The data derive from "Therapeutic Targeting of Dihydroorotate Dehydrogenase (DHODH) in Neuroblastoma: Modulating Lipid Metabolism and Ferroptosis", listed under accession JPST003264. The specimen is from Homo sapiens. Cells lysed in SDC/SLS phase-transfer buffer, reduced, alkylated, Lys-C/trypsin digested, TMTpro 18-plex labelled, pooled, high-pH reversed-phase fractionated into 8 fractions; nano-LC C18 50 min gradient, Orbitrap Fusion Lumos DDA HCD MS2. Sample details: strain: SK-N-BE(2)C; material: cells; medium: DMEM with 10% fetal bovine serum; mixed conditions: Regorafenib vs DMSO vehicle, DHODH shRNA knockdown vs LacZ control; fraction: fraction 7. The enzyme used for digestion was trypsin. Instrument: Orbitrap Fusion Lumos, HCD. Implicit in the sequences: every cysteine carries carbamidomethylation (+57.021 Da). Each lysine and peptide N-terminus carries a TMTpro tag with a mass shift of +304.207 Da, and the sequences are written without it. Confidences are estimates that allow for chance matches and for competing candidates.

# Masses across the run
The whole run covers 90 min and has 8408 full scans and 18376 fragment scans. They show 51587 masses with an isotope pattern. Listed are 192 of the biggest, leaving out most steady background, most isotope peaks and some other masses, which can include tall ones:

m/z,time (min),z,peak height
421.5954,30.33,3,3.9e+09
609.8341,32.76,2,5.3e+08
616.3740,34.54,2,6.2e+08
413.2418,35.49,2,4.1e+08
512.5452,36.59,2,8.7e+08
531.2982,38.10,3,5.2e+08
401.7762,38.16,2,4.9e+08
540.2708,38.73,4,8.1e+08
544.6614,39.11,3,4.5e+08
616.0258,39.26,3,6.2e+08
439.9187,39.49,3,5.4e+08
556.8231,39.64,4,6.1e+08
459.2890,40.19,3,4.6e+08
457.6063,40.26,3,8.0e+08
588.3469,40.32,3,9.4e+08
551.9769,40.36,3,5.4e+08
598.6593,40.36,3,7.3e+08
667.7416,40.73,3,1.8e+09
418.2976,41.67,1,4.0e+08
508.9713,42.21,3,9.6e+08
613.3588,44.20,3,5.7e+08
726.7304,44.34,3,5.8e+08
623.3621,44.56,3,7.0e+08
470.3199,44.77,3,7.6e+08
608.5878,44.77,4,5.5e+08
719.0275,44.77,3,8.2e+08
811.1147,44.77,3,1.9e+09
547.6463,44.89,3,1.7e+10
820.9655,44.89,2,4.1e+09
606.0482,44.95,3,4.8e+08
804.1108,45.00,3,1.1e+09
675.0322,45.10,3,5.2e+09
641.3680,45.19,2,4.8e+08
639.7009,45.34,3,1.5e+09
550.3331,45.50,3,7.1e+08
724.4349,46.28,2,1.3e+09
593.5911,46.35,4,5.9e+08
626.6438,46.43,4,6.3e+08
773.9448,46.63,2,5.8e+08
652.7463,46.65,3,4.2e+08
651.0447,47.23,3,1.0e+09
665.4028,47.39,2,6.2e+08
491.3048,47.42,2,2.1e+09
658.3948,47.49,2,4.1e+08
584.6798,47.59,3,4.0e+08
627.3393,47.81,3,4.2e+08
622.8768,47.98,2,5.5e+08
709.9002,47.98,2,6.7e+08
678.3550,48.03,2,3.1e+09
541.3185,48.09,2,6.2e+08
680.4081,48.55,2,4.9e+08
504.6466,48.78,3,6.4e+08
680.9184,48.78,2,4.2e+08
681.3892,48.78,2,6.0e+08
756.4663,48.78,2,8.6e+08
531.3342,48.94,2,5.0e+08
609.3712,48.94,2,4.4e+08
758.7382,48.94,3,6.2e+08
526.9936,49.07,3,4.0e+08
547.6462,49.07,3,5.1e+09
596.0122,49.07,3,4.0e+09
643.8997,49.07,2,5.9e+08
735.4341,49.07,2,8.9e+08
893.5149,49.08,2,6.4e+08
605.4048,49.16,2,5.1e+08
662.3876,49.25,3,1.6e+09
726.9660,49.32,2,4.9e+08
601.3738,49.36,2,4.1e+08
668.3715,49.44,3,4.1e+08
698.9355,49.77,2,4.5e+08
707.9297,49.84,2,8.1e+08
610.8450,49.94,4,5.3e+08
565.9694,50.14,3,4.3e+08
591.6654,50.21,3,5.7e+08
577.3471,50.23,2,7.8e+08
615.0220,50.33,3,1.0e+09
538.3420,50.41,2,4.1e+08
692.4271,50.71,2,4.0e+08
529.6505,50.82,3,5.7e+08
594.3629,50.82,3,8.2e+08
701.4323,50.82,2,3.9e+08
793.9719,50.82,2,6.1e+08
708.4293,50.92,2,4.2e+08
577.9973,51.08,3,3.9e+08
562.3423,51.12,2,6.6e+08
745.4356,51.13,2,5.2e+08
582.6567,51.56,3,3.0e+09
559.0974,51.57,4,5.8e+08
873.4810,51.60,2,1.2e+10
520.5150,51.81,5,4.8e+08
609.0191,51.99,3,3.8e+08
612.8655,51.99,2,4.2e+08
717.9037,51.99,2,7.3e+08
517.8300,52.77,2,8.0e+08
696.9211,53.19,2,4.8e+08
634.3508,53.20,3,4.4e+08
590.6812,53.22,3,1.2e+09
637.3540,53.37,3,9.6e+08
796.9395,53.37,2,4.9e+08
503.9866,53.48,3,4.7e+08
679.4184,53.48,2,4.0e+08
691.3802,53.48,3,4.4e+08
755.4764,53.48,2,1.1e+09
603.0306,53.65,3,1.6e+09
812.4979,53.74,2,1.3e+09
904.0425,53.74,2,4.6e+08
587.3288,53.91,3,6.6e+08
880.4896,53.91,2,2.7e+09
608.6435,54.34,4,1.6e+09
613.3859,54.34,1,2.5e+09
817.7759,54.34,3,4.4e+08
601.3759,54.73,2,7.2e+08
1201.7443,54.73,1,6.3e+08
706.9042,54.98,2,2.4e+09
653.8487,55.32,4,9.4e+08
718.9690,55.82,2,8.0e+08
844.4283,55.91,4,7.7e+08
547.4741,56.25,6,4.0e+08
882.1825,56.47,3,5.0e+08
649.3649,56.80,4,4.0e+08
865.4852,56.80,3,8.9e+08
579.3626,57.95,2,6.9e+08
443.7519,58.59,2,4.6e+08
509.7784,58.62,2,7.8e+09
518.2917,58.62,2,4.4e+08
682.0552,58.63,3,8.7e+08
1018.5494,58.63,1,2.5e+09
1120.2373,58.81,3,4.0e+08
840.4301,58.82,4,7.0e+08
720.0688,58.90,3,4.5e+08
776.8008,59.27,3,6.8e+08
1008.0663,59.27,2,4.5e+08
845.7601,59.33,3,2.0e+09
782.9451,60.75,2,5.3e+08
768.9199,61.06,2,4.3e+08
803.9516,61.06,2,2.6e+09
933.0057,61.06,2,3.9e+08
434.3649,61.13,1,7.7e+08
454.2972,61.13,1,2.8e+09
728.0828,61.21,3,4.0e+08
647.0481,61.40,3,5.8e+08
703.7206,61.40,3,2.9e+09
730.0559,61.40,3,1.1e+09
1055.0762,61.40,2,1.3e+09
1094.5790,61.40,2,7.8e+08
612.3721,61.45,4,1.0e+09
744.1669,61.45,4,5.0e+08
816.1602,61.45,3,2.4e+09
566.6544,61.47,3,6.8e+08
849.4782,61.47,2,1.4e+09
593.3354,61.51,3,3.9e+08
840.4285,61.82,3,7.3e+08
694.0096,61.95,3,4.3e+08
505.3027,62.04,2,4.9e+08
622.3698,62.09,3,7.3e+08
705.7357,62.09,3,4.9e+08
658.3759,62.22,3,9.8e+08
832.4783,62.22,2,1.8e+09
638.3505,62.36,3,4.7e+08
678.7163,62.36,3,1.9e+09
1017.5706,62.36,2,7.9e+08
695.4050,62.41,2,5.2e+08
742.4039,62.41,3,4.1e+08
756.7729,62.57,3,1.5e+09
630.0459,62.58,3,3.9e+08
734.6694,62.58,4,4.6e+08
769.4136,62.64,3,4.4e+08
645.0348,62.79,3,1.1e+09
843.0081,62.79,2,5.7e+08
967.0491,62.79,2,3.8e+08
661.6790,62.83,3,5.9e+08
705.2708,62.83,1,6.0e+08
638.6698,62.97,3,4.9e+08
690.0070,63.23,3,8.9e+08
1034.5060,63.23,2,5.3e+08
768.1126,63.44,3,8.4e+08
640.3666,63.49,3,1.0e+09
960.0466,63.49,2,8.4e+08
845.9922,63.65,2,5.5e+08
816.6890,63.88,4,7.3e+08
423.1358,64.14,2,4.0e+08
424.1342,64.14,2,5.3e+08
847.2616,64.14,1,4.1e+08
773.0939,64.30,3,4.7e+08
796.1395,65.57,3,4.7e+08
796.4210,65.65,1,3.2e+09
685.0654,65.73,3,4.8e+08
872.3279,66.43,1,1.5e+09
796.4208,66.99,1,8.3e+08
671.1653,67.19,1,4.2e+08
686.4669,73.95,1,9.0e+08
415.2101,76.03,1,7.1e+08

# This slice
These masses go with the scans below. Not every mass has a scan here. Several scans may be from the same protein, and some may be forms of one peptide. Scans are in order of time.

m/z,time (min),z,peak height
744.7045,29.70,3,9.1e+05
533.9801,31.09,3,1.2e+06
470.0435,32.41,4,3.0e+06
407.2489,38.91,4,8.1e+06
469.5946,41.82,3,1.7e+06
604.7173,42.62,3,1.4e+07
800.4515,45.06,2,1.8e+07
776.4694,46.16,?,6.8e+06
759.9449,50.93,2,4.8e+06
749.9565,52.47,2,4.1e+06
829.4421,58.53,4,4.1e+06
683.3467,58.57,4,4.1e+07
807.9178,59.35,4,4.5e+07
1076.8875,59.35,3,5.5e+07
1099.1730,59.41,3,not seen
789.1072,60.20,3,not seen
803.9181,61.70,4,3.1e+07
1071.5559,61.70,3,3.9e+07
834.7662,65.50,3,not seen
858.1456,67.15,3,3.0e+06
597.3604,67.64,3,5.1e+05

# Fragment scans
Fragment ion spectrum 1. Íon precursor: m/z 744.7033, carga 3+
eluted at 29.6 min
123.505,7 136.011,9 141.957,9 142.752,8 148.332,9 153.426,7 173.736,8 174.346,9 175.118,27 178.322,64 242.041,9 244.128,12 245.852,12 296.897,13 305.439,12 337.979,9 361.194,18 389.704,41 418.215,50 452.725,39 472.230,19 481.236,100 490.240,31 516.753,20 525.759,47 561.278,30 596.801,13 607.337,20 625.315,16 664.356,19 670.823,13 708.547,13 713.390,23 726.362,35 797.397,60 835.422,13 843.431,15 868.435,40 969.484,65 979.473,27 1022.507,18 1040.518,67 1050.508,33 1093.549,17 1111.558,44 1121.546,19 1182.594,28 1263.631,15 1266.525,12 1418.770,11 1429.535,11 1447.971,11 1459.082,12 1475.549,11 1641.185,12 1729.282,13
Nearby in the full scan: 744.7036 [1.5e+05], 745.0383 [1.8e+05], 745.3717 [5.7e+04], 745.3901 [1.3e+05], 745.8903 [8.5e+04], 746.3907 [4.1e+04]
Proposed sequence: GSSAGGGGSGAAAATAATAGGQHR [99%]
Fragment ions: 1040.52 (y(11)+); 969.48 (y(10)+); 797.40 (y(8)+); 1111.56 (y(12)+); 868.44 (y(9)+); 726.36 (y(7)+); 1050.51 (b(11)+); 1182.59 (y(13)+); 979.47 (b(10)+); 175.12 (y(1)+); 607.34 (b(4)+); 664.36 (b(5)+); 1121.55 (b(12)+); 1022.51 (y(11)-H2O+); 1093.55 (y(12)-H2O+); 625.32 (y(6)+); 1263.63 (b(14)+); 835.42 (b(8)+); 244.13 (internal AAT)

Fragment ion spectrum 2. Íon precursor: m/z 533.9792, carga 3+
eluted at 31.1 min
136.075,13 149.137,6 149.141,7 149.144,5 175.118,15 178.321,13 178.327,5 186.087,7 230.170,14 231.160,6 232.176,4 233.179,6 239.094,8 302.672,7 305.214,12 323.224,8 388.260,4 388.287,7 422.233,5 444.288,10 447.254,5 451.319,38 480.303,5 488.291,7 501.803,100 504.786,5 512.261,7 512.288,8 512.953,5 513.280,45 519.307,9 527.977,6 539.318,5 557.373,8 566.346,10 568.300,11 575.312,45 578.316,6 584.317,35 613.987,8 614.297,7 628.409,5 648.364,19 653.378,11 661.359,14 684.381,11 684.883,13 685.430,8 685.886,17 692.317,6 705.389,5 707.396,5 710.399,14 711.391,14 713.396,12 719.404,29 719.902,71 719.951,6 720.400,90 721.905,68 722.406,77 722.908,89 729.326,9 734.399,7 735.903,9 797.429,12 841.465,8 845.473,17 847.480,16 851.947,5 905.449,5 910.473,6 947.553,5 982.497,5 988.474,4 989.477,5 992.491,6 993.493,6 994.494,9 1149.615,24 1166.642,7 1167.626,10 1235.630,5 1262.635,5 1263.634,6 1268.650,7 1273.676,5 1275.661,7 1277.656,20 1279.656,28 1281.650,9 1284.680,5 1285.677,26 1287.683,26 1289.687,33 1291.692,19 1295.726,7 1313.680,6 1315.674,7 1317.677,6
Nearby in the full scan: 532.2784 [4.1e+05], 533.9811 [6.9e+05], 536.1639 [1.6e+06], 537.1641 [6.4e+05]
Proposed sequence: RLAGTSGSDK [90%]
Fragment ions: 575.31 (b(9)++); 451.32 (y(1)+); 1149.62 (b(9)+); 710.40 (y(4)+); 305.21 (cleaved tag); 797.43 (y(5)+); 653.38 (y(3)+); 566.35 (y(2)+); 323.22 (b(3)++); 557.37 (b(2)-NH3+); 685.43 (b(4)-NH3+); 231.16 (b(1)++); 527.98 (precursor-H2O+++); 628.41 (b(3)-NH3+); 947.55 (b(7)+)

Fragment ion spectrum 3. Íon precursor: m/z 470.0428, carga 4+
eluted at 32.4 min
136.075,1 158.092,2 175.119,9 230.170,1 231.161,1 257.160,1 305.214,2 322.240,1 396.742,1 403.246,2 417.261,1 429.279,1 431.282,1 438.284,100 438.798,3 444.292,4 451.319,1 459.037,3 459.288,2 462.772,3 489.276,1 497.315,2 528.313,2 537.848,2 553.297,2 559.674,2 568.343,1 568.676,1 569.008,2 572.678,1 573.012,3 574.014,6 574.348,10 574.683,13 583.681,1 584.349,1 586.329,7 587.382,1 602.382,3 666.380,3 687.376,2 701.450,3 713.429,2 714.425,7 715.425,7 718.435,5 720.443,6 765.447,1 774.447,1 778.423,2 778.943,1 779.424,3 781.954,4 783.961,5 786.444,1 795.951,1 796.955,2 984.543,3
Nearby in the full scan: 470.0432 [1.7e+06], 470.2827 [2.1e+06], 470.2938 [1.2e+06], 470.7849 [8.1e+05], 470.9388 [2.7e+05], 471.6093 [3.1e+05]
Proposed sequence: RKPTVTPTVNR [90%]
Fragment ions: 175.12 (y(1)+); 586.33 (y(5)+); 984.54 (y(9)+); 438.80 (b(2)-NH3++); 537.85 (b(4)-NH3++); 687.38 (y(6)+); 497.32 (b(8)+++); 305.21 (cleaved tag); 158.09 (y(1)-NH3+); 431.28 (b(6)+++); 587.38 (b(5)-NH3++); 489.28 (y(4)+); 231.16 (b(1)++); 786.44 (y(7)+)

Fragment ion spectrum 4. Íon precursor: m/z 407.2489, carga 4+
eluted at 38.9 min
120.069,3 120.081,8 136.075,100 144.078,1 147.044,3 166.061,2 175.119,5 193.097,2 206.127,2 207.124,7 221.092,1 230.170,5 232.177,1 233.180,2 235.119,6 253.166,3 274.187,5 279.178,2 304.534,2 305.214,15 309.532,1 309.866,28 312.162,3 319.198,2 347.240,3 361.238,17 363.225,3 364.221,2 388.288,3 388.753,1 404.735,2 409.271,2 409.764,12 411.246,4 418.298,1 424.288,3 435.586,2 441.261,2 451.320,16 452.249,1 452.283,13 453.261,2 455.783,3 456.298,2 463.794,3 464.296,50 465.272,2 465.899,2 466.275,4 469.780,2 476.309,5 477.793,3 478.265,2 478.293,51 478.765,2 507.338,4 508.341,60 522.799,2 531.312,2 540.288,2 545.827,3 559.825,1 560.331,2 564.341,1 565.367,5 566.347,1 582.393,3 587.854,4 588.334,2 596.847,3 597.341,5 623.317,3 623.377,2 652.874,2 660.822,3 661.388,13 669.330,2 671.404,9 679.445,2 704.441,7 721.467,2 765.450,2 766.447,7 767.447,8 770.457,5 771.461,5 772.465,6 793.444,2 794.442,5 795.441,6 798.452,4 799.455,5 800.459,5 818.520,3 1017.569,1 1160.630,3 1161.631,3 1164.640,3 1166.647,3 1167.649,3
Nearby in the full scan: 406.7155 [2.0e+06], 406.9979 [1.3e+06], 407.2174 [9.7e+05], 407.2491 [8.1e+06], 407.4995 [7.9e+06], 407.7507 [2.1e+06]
Proposed sequence: FLRPHYGK [99%]
Fragment ions: 136.08 (imm. Y); 508.34 (y(2)+); 478.29 (b(5)++); 361.24 (b(3)++); 451.32 (y(1)+); 305.21 (cleaved tag); 452.28 (b(1)+); 409.76 (b(4)++); 671.40 (y(3)+); 120.08 (imm. F); 207.12 (internal PH-CO); 704.44 (b(3)-NH3+); 235.12 (internal PH); 565.37 (b(2)+); 587.85 (y(7)++); 818.52 (b(4)+); 424.29 (a(1)+); 319.20 (b(5)+++); 721.47 (b(3)+); 469.78 (b(5)-NH3++); 588.33 (b(7)++); 193.10 (internal YG-CO); 522.80 (y(6)-NH3++); 404.74 (y(4)++); 531.31 (y(6)++); 453.26 (y(5)++); 559.83 (b(6)++); 221.09 (internal YG)

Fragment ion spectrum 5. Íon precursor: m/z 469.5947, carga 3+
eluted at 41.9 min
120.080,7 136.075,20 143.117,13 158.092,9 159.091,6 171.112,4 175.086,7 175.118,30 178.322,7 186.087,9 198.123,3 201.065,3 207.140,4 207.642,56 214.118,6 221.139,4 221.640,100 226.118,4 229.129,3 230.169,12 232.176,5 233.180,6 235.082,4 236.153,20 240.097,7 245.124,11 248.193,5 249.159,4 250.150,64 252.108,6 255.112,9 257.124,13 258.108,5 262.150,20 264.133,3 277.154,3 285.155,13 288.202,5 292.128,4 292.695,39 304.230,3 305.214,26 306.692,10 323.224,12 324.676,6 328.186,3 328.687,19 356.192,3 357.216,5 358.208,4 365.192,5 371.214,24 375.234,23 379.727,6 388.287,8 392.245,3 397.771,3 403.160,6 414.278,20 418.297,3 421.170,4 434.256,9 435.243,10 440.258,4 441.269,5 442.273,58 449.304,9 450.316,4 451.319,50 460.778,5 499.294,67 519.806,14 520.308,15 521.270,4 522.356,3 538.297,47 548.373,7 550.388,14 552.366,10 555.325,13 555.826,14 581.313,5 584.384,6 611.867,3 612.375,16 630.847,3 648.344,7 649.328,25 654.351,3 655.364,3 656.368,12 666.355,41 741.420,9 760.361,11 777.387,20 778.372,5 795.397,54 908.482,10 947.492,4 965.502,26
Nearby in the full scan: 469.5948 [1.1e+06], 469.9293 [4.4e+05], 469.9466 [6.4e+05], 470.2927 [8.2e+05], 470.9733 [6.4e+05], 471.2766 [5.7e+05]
Proposed sequence: HGLEQYLSR [99%]
Fragment ions: 221.64 (b(1)++); 499.29 (b(2)+); 250.15 (b(2)++); 442.27 (b(1)+); 795.40 (y(6)+); 538.30 (y(4)+); 666.36 (y(5)+); 175.12 (y(1)+); 305.21 (cleaved tag); 965.50 (y(8)+); 649.33 (y(5)-NH3+); 371.21 (b(4)++); 375.23 (y(3)+); 777.39 (y(6)-H2O+); 262.15 (y(2)+); 414.28 (a(1)+); 136.08 (imm. Y); 612.38 (b(3)+); 143.12 (internal GL-CO); 245.12 (y(2)-NH3+); 435.24 (b(5)++); 306.69 (b(3)++); 908.48 (y(7)+); 158.09 (y(1)-NH3+); 741.42 (b(4)+); 648.34 (y(5)-H2O+); 240.10 (internal EQ-H2O); 403.16 (internal EQY-H2O); 324.68 (y(5)-H2O++); 584.38 (a(3)+); 778.37 (y(6)-NH3+); 258.11 (internal EQ); 947.49 (y(8)-H2O+); 521.27 (y(4)-NH3+); 249.16 (internal YL-CO); 171.11 (internal GL); 292.13 (internal QY); 421.17 (internal EQY); 358.21 (y(3)-NH3+); 277.15 (internal YL); 264.13 (internal QY-CO)

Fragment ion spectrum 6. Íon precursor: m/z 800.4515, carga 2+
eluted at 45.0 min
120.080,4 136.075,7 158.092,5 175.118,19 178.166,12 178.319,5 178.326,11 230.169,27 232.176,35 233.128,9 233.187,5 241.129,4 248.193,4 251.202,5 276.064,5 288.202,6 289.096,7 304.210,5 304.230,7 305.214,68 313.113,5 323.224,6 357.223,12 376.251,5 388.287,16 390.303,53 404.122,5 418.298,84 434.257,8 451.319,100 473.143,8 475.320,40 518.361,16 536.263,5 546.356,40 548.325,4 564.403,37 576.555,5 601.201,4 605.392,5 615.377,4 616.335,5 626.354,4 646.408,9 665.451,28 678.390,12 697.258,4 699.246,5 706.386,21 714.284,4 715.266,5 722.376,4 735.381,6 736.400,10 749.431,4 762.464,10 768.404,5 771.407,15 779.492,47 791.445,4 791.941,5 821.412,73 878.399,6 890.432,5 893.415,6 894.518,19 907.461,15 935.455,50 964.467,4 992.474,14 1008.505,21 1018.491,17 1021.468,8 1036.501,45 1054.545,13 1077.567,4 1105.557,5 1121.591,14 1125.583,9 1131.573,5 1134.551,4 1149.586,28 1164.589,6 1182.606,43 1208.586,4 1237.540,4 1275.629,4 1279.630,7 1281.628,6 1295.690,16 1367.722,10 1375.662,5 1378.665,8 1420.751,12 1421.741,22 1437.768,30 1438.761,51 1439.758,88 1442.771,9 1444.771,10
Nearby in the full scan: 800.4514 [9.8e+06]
Proposed sequence: LGACN(+0.98)NTLK [99%]
Fragment ions: 451.32 (y(1)+); 418.30 (b(1)+); 821.41 (b(5)+); 305.21 (cleaved tag); 390.30 (a(1)+); 935.46 (b(6)+); 779.49 (y(4)+); 1036.50 (b(7)+); 1182.61 (y(8)+); 475.32 (b(2)+); 546.36 (b(3)+); 564.40 (y(2)+); 1149.59 (b(8)+); 665.45 (y(3)+); 1008.51 (a(7)+); 706.39 (b(4)+); 894.52 (y(5)+); 1018.49 (b(7)-H2O+); 518.36 (a(3)+); 907.46 (a(6)+); 1121.59 (a(8)+); 1054.55 (y(6)+); 678.39 (a(4)+); 762.46 (y(4)-NH3+); 1125.58 (y(7)+); 289.10 (internal GAC); 1164.59 (y(8)-H2O+); 1131.57 (b(8)-H2O+); 276.06 (internal CN(+0.98)); 404.12 (internal GACN(+0.98)); 791.94 (precursor-NH3++); 791.45 (precursor-H2O++)

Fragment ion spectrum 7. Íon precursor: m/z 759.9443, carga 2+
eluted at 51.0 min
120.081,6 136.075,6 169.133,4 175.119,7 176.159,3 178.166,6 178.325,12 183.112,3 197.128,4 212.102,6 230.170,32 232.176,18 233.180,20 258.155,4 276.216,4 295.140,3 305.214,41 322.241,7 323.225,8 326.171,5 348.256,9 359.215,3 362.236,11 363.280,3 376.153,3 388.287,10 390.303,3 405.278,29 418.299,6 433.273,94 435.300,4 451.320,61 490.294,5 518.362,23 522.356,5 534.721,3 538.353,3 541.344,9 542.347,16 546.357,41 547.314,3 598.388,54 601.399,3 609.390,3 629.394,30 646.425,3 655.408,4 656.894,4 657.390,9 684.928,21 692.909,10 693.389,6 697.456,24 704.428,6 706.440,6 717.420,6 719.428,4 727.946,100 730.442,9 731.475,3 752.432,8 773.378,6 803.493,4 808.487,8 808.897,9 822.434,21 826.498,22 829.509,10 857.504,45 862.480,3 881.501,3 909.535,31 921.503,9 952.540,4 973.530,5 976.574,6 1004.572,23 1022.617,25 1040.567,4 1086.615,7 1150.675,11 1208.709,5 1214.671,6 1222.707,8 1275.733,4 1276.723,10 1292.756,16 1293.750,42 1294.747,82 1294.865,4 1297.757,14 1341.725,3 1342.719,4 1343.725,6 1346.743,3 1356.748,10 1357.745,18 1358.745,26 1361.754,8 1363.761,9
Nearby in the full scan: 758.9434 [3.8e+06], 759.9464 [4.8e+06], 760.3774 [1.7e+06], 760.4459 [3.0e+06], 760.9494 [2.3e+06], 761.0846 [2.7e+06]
Proposed sequence: QLM(+15.99)EVFK [99%]
Fragment ions: 727.95 (precursor-CH4SO++); 433.27 (b(1)+); 451.32 (y(1)+); 598.39 (y(2)+); 857.50 (b(5)-CH4SO+); 546.36 (b(2)+); 305.21 (cleaved tag); 909.54 (y(5)-CH4SO+); 629.39 (b(3)-CH4SO+); 405.28 (a(1)+); 1022.62 (y(6)-CH4SO+); 697.46 (y(3)+); 518.36 (a(2)+); 1004.57 (b(6)-CH4SO+); 826.50 (y(4)+); 822.43 (b(4)+); 921.50 (b(5)+); 808.49 (y(4)-H2O+); 1086.62 (y(6)+); 693.39 (b(3)+); 120.08 (imm. F); 973.53 (y(5)+); 376.15 (internal M(+15.99)EV)

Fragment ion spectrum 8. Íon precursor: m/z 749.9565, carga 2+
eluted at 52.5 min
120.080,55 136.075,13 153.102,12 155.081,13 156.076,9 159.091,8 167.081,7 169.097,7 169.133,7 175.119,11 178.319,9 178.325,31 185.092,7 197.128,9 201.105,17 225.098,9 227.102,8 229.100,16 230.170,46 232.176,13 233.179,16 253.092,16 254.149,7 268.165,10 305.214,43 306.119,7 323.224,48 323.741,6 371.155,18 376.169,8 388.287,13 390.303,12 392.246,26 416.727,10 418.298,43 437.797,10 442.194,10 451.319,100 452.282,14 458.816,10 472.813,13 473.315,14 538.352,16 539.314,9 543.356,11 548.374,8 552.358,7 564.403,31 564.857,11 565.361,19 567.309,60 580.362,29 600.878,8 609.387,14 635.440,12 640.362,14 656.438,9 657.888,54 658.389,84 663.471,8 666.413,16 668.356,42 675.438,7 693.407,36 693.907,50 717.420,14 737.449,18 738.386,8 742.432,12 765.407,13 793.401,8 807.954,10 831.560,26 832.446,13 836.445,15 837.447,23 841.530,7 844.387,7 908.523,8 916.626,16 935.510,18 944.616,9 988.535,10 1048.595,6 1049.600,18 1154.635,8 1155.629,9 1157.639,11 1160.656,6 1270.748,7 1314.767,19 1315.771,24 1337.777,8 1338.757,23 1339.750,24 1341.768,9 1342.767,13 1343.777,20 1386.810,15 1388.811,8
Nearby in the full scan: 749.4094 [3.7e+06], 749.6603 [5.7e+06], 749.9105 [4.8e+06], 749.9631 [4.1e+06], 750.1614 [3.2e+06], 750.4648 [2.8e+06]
Proposed sequence: SFEPAVLK [99%]
Fragment ions: 451.32 (y(1)+); 120.08 (imm. F); 305.21 (cleaved tag); 668.36 (b(3)+); 564.40 (y(2)+); 831.56 (y(5)+); 392.25 (b(1)+); 935.51 (b(6)+); 836.45 (b(5)+); 640.36 (a(3)+); 765.41 (b(4)+); 268.17 (internal PAV); 539.31 (b(2)+); 663.47 (y(3)+); 1048.60 (b(7)+)

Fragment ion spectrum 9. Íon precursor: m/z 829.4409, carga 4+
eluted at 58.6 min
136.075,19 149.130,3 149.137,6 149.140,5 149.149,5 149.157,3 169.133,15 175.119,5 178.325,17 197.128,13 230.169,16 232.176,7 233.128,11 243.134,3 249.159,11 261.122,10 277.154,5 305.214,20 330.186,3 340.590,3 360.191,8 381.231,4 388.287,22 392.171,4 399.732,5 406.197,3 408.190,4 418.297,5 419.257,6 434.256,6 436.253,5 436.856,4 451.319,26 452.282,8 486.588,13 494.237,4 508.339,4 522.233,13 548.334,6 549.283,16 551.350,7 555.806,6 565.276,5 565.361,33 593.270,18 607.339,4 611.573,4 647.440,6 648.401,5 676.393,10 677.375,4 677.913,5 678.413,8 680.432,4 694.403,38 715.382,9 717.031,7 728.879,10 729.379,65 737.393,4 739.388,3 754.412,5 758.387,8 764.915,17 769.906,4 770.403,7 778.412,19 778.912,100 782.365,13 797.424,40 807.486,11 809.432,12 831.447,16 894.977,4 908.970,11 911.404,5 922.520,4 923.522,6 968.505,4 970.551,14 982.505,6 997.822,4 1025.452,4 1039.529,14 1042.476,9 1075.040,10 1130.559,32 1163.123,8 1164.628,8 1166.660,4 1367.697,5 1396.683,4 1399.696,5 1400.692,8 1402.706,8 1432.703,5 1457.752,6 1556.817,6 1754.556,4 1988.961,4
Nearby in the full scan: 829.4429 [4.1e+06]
Proposed sequence: CTTDENKVPYFNAPVYLENK [99%]
Fragment ions: 778.91 (b(8)++); 729.38 (b(7)++); 694.40 (y(3)+); 565.36 (y(2)+); 451.32 (y(1)+); 305.21 (cleaved tag); 136.08 (imm. Y); 593.27 (internal PYFNA); 831.45 (y(11)++); 169.13 (internal VP-CO); 1039.53 (b(12)++); 970.55 (y(5)+); 782.37 (b(4)+); 197.13 (internal VP); 522.23 (internal PYFN); 233.13 (internal PY-CO); 807.49 (y(4)+); 249.16 (internal YL-CO); 908.97 (b(10)++); 1075.04 (b(13)++); 261.12 (internal PY); 676.39 (y(3)-H2O+); 360.19 (internal VPY); 770.40 (b(8)-NH3++); 982.51 (b(11)++); 548.33 (y(2)-NH3+); 1556.82 (b(8)+); 1457.75 (b(7)+); 911.40 (b(5)+); 277.15 (internal YL); 1025.45 (b(6)+); 769.91 (b(8)-H2O++); 677.38 (y(3)-NH3+); 408.19 (internal PYF); 1166.66 (y(7)+); 406.20 (internal YLE); 243.13 (internal LE)

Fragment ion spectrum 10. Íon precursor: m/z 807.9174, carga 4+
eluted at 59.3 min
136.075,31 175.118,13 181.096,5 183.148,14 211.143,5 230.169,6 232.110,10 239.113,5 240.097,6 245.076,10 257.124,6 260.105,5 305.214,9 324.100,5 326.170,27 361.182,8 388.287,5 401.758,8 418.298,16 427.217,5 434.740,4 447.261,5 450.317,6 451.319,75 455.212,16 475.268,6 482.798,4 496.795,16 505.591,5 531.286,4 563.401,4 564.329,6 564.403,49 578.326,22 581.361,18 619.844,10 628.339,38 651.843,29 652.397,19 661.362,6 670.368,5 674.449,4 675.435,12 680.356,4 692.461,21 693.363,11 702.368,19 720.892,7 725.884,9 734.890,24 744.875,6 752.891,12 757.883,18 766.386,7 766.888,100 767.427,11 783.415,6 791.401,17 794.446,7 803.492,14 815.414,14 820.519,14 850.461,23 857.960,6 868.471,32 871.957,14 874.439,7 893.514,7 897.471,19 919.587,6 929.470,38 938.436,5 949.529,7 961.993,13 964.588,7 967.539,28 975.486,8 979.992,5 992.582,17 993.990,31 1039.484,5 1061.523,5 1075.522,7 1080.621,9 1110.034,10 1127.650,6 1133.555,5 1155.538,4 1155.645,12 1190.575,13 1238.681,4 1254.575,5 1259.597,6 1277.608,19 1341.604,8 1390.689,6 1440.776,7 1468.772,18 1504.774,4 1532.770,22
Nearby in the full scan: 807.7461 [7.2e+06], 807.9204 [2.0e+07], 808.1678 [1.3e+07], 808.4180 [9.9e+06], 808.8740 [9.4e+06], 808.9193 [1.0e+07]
Proposed sequence: RGFEVVYM(+15.99)TEPIDEYCVQQLK [99%]
Fragment ions: 766.89 (b(10)++); 451.32 (y(1)+); 564.40 (y(2)+); 929.47 (b(13)++); 993.99 (b(14)++); 136.08 (imm. Y); 651.84 (b(8)++); 326.17 (internal PID); 1532.77 (b(10)+); 578.33 (b(7)++); 692.46 (y(3)+); 702.37 (b(9)++); 757.88 (b(10)-H2O++); 1468.77 (b(10)-CH4SO+); 992.58 (b(6)+); 455.21 (internal EPID); 496.80 (b(6)++); 871.96 (b(12)++); 820.52 (y(4)+); 803.49 (y(4)-NH3+); 815.41 (b(11)++); 183.15 (internal PI-CO); 675.44 (y(3)-NH3+); 1155.65 (b(7)+); 693.36 (b(9)-H2O++); 232.11 (internal CV-CO); 1110.03 (y(15)-H2O++); 245.08 (internal DE); 305.21 (cleaved tag); 893.51 (b(5)+); 794.45 (b(4)+); 964.59 (a(6)+); 1075.52 (b(15)++); 1127.65 (a(7)+); 919.59 (y(5)+); 257.12 (internal QQ); 211.14 (internal PI); 260.11 (internal CV); 447.26 (b(5)++); 324.10 (internal YC); 1238.68 (b(8)-CH4SO+); 674.45 (y(3)-H2O+); 1155.54 (b(16)++); 1504.77 (a(10)+)

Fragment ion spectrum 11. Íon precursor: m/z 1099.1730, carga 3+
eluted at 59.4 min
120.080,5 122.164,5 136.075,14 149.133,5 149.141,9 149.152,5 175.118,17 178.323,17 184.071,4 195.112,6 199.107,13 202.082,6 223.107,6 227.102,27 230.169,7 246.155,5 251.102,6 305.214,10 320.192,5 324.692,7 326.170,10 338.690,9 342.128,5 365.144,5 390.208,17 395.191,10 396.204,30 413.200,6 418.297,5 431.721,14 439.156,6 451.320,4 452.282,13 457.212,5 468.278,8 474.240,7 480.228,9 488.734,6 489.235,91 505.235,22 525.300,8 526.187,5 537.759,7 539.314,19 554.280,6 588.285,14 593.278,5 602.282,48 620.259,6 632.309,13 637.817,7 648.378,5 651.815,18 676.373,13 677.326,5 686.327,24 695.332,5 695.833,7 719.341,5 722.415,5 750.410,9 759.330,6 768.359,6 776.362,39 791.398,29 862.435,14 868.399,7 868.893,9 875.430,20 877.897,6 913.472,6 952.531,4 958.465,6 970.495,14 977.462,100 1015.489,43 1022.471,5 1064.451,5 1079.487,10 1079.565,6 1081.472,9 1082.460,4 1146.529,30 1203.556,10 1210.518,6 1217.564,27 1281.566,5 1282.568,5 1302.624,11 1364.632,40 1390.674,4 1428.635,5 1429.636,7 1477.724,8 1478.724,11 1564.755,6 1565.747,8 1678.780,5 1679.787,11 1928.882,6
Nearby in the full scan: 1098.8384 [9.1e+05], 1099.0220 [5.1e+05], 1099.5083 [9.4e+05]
Proposed sequence: FSHDADPEVSYNSIFAMGM(+15.99)VGSGTNNAR via the M+1 peak [80%] or FSHDADPEVSYN(+0.98)SIFAMGM(+15.99)VGSGTNNAR [15%]
Fragment ions (best match): 977.46 (b(6)+); 489.24 (b(6)++); 602.28 (b(8)++); 1015.49 (y(11)-CH4SO+); 1364.63 (y(14)-CH4SO+); 776.36 (y(8)+); 1146.53 (y(12)-CH4SO+); 396.20 (b(4)++); 791.40 (b(4)+); 1217.56 (y(13)-CH4SO+); 227.10 (internal PE); 686.33 (b(10)-H2O++); 875.43 (y(9)+); 539.31 (b(2)+); 651.82 (b(9)++); 175.12 (y(1)+); 862.44 (b(5)+); 136.08 (imm. Y); 431.72 (b(5)++); 676.37 (b(3)+); 199.11 (internal PE-CO); 632.31 (y(6)+); 452.28 (b(1)+); 1302.62 (b(9)+); 1478.72 (y(15)-CH4SO+ 13C); 1203.56 (b(8)+); 326.17 (internal PEV); 305.21 (cleaved tag); 1079.49 (y(11)+); 868.89 (b(13)-NH3++); 480.23 (b(6)-H2O++); 338.69 (b(3)++); 1477.72 (y(15)-CH4SO+); 1565.75 (y(16)-CH4SO+ 13C); 474.24 (y(4)+); 537.76 (b(7)++); 868.40 (b(13)-H2O++); 1429.64 (y(14)+ 13C); 695.83 (b(10)++ 13C); 1564.76 (y(16)-CH4SO+); 439.16 (internal HDAD); 413.20 (internal PEVS); 223.11 (internal SY-CO); 759.33 (y(8)-NH3+); 958.47 (y(10)-CH4SO+); 251.10 (internal SY); 202.08 (internal NS); 1210.52 (y(12)+); 1928.88 (y(19)-CH4SO+); 246.16 (y(2)+); 120.08 (imm. F); 457.21 (y(4)-NH3+); 719.34 (y(7)+); 1428.64 (y(14)+); 1282.57 (y(13)+ 13C); 365.14 (internal SYN); 593.28 (b(8)-H2O++); 695.33 (b(10)++); 1022.47 (y(10)+); 342.13 (internal DPE); 1281.57 (y(13)+); 648.38 (a(3)+); 184.07 (internal NS-H2O)

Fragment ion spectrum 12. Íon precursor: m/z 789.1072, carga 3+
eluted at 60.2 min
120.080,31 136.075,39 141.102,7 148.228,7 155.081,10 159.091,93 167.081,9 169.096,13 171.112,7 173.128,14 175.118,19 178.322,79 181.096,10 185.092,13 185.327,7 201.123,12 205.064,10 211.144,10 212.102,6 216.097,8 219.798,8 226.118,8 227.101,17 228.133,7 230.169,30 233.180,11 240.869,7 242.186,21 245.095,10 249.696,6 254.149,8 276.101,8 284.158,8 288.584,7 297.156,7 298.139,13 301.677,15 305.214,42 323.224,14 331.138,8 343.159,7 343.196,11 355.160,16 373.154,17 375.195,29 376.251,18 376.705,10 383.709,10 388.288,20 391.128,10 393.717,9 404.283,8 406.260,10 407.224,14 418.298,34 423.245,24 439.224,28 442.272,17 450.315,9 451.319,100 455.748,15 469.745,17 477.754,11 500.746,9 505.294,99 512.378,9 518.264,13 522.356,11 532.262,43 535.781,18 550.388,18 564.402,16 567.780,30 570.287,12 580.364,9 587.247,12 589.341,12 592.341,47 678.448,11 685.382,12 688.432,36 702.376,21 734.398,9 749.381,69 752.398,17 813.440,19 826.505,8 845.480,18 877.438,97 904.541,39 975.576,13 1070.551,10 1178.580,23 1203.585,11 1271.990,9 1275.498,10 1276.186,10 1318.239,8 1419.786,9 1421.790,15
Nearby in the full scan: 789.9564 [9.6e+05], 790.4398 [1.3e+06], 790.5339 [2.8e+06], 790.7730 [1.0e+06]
Proposed sequence: WTPVGM(+15.99)ADLVAPEQVK [99%]
Fragment ions: 451.32 (y(1)+); 159.09 (imm. W); 592.34 (b(2)+); 305.21 (cleaved tag); 904.54 (y(5)+); 1178.58 (b(8)+); 845.48 (b(5)+); 550.39 (y(2)+); 752.40 (y(11)-NH3++); 975.58 (y(6)+); 678.45 (y(3)+)

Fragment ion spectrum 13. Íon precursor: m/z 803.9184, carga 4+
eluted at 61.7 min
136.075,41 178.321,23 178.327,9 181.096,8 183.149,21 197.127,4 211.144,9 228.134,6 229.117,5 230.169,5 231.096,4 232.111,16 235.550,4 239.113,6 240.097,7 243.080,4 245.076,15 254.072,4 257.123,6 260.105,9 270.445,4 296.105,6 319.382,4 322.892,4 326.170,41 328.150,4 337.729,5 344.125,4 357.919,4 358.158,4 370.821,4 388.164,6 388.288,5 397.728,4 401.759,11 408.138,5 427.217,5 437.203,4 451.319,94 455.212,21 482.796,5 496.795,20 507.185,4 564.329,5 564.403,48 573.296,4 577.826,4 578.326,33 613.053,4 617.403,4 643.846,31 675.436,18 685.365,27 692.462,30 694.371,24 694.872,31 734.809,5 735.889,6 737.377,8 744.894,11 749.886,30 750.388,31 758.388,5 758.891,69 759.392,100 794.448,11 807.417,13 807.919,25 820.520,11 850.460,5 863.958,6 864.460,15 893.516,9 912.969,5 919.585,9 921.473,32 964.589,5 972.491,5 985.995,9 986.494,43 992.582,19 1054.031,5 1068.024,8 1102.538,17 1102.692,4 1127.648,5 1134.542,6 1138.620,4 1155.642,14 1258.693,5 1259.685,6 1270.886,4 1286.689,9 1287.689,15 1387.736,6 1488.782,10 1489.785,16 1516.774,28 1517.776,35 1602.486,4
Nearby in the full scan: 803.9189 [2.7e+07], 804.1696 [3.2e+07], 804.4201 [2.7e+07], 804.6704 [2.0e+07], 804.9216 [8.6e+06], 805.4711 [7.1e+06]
Relative to scan 10, this peptide measures about 16.00 Da lighter. The peaks in common include that scan's b(6)++, b(7)+, b(7)++, y(1)+, y(2)+, y(3)+, y(4)+ and y(5)+. Moved by the same mass, divided by the ion's charge: scan 10's b(8)++ to 643.85, b(9)++ to 694.37, b(10)+ to 1516.77, b(10)++ to 758.89, b(11)++ to 807.42.
Proposed sequence: RGFEVVYMTEPIDEYCVQQLK [99%]
Fragment ions: 759.39 (b(10)++ 13C); 451.32 (y(1)+); 758.89 (b(10)++); 564.40 (y(2)+); 136.08 (imm. Y); 326.17 (internal PID); 1517.78 (b(10)+ 13C); 578.33 (b(7)++); 921.47 (b(13)++); 694.87 (b(9)++ 13C); 643.85 (b(8)++); 750.39 (b(10)-H2O++ 13C); 749.89 (b(10)-H2O++); 692.46 (y(3)+); 1516.77 (b(10)+); 685.37 (b(9)-H2O++); 807.92 (b(11)++ 13C); 694.37 (b(9)++); 455.21 (internal EPID); 183.15 (internal PI-CO); 496.80 (b(6)++); 992.58 (b(6)+); 675.44 (y(3)-NH3+); 1102.54 (y(15)-NH3++); 232.11 (internal CV-CO); 1489.79 (a(10)+ 13C); 245.08 (internal DE); 1155.64 (b(7)+); 807.42 (b(11)++); 794.45 (b(4)+); 820.52 (y(4)+); 1488.78 (a(10)+); 260.11 (internal CV); 986.00 (b(14)++); 211.14 (internal PI); 893.52 (b(5)+); 1286.69 (b(8)+); 919.59 (y(5)+); 1387.74 (b(9)+); 388.16 (internal CVQ); 863.96 (b(12)++); 1259.69 (a(8)+ 13C); 257.12 (internal QQ); 228.13 (internal VQ); 1258.69 (a(8)+); 964.59 (a(6)+); 912.97 (b(13)-NH3++); 408.14 (internal DEY); 1127.65 (a(7)+); 229.12 (internal EV); 1138.62 (b(7)-NH3+); 231.10 (internal TE); 358.16 (internal IDE); 328.15 (internal TEP); 397.73 (b(4)++)

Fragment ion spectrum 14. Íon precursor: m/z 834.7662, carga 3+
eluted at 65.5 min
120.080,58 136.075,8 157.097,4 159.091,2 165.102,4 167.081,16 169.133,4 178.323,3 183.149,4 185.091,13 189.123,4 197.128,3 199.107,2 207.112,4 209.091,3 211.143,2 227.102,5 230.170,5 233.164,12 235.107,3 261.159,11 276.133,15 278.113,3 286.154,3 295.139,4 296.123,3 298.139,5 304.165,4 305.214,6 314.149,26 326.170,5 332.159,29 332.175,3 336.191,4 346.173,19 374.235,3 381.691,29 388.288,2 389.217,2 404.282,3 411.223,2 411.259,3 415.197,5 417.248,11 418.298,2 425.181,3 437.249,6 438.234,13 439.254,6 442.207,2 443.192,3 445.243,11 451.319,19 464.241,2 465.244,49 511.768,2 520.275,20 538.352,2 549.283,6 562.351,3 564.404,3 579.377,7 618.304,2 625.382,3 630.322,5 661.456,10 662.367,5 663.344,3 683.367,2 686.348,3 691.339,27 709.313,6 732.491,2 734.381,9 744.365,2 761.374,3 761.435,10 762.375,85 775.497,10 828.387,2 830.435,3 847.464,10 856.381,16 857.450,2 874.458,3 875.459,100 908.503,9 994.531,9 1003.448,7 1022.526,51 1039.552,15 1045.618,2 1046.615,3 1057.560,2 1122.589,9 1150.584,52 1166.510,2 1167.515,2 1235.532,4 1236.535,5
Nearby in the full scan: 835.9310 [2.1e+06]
Proposed sequence: EDCFFYSLVFDPVQK [99%]
Fragment ions: 120.08 (imm. F); 451.32 (y(1)+); 856.38 (b(4)+); 775.50 (y(4)+); 136.08 (imm. Y); 1003.45 (b(5)+); 579.38 (y(2)+); 549.28 (b(2)+); 709.31 (b(3)+); 305.21 (cleaved tag); 437.25 (y(5)-NH3++); 1236.54 (b(7)-H2O+ 13C); 1235.53 (b(7)-H2O+); 625.38 (y(8)++); 562.35 (y(2)-NH3+); 1167.52 (b(6)+ 13C); 828.39 (a(4)+); 1166.51 (b(6)+)

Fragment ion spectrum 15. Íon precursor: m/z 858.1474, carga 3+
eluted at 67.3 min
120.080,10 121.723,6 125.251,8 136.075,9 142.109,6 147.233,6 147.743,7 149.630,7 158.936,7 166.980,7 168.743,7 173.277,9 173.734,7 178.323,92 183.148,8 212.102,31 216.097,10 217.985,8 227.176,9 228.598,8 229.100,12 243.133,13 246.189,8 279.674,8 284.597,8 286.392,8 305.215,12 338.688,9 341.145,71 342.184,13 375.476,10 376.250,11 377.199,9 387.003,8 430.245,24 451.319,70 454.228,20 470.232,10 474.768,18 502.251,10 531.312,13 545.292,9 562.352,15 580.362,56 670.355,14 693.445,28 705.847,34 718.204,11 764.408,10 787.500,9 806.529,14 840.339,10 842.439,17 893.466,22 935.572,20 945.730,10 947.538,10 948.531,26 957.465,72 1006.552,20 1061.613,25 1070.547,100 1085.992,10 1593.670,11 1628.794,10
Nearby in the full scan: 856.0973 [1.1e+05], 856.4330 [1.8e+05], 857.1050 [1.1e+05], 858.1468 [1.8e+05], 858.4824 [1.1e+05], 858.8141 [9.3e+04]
Proposed sequence: no confident match
Seems to contain ions of: AFM(+15.99)TADLPNELIELLEK [z=3] - 451.32 (y(1)+); 580.36 (y(2)+); 670.36 (b(3)+); 693.45 (y(3)+); 806.53 (y(4)+); 842.44 (b(5)+); 935.57 (y(5)+); 957.47 (b(6)+); 1070.55 (b(7)+)

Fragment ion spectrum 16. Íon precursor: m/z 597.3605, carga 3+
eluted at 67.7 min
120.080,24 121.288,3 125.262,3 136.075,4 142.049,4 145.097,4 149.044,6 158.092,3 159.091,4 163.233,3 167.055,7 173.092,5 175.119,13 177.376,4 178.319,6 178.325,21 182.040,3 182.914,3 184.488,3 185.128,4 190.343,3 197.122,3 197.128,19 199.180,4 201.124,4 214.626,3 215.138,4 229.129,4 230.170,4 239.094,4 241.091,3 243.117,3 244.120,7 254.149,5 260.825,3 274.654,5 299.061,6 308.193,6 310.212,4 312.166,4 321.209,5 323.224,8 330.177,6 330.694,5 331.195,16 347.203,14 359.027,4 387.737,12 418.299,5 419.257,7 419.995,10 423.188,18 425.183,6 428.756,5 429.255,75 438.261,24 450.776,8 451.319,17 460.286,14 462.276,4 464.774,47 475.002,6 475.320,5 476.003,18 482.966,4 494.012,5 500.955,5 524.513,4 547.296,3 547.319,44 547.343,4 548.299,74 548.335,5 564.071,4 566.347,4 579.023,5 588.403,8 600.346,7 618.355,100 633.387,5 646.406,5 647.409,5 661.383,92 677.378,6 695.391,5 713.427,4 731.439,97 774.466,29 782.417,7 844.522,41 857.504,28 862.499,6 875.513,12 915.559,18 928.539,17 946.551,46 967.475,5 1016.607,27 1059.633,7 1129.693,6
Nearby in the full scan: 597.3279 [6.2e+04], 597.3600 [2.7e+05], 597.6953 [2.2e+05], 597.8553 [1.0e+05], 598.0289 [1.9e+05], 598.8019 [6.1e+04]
Proposed sequence: NEILTAILASLTAR [99%]
Fragment ions: 618.36 (y(6)+); 731.44 (y(7)+); 661.38 (b(3)+); 548.30 (b(2)+); 946.55 (b(6)+); 547.32 (y(5)+); 844.52 (y(8)+); 774.47 (b(4)+); 857.50 (b(5)-H2O+); 1016.61 (y(10)+); 197.13 (internal LT-H2O); 915.56 (y(9)+); 928.54 (b(6)-H2O+); 460.29 (y(4)+); 347.20 (y(3)+); 175.12 (y(1)+); 875.51 (b(5)+); 1059.63 (b(7)+); 600.35 (y(6)-H2O+); 419.26 (b(1)+); 1129.69 (y(11)+); 330.18 (y(3)-NH3+); 633.39 (a(3)+); 173.09 (internal TA); 713.43 (y(7)-H2O+); 229.13 (y(2)-NH3+); 215.14 (internal LT); 185.13 (internal AI); 201.12 (internal SL); 145.10 (internal TA-CO); 158.09 (y(1)-NH3+)

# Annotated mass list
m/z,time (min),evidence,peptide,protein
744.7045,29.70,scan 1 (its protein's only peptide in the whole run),GSSAGGGGSGAAAATAATAGGQHR,IFRD1 (rests on one peptide)
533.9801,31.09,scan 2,RLAGTSGSDK,THYN1
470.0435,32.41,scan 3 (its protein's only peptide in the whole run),RKPTVTPTVNR,USP8 (rests on one peptide)
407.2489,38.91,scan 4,FLRPHYGK,PSMD2
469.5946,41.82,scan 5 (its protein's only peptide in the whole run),HGLEQYLSR,CAMLG (rests on one peptide)
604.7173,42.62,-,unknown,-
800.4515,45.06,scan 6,LGACN(+0.98)NTLK,"SERPINC1 of Bos taurus, a contaminant"
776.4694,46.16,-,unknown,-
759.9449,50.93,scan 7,QLM(+15.99)EVFK,"SERPINC1 of Bos taurus, a contaminant"
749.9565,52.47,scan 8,SFEPAVLK,FTO
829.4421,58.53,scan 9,CTTDENKVPYFNAPVYLENK,GAR1
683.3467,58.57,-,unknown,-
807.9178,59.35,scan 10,RGFEVVYM(+15.99)TEPIDEYCVQQLK,HSP90AB1
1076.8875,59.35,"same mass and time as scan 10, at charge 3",RGFEVVYM(+15.99)TEPIDEYCVQQLK,HSP90AB1
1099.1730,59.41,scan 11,FSHDADPEVSYNSIFAMGM(+15.99)VGSGTNNAR via the M+1 peak (uncertain),PSMD2
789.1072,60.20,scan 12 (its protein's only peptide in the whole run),WTPVGM(+15.99)ADLVAPEQVK,GAK (rests on one peptide)
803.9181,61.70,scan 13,RGFEVVYMTEPIDEYCVQQLK,HSP90AB1
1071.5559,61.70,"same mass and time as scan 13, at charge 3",RGFEVVYMTEPIDEYCVQQLK,HSP90AB1
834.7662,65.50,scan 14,EDCFFYSLVFDPVQK,MTA2
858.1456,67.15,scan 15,unknown,-
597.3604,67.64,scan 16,NEILTAILASLTAR,FTO

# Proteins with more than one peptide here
- Scans 4 and 11: 2 peptides of 26S proteasome non-ATPase regulatory subunit 2 (PSMD2, Q13200). These scans cover residues 98-105 and 713-740 of its 908 residues.
- Scans 6 and 7: 2 peptides of Antithrombin-III (SERPINC1, P41361, Bos taurus), a common contaminant. These scans cover residues 125-140 of its 465 residues.
- Scans 8 and 16: 2 peptides of Alpha-ketoglutarate-dependent dioxygenase FTO (FTO, Q9C0B1). These scans cover residues 358-365 and 432-445 of its 505 residues.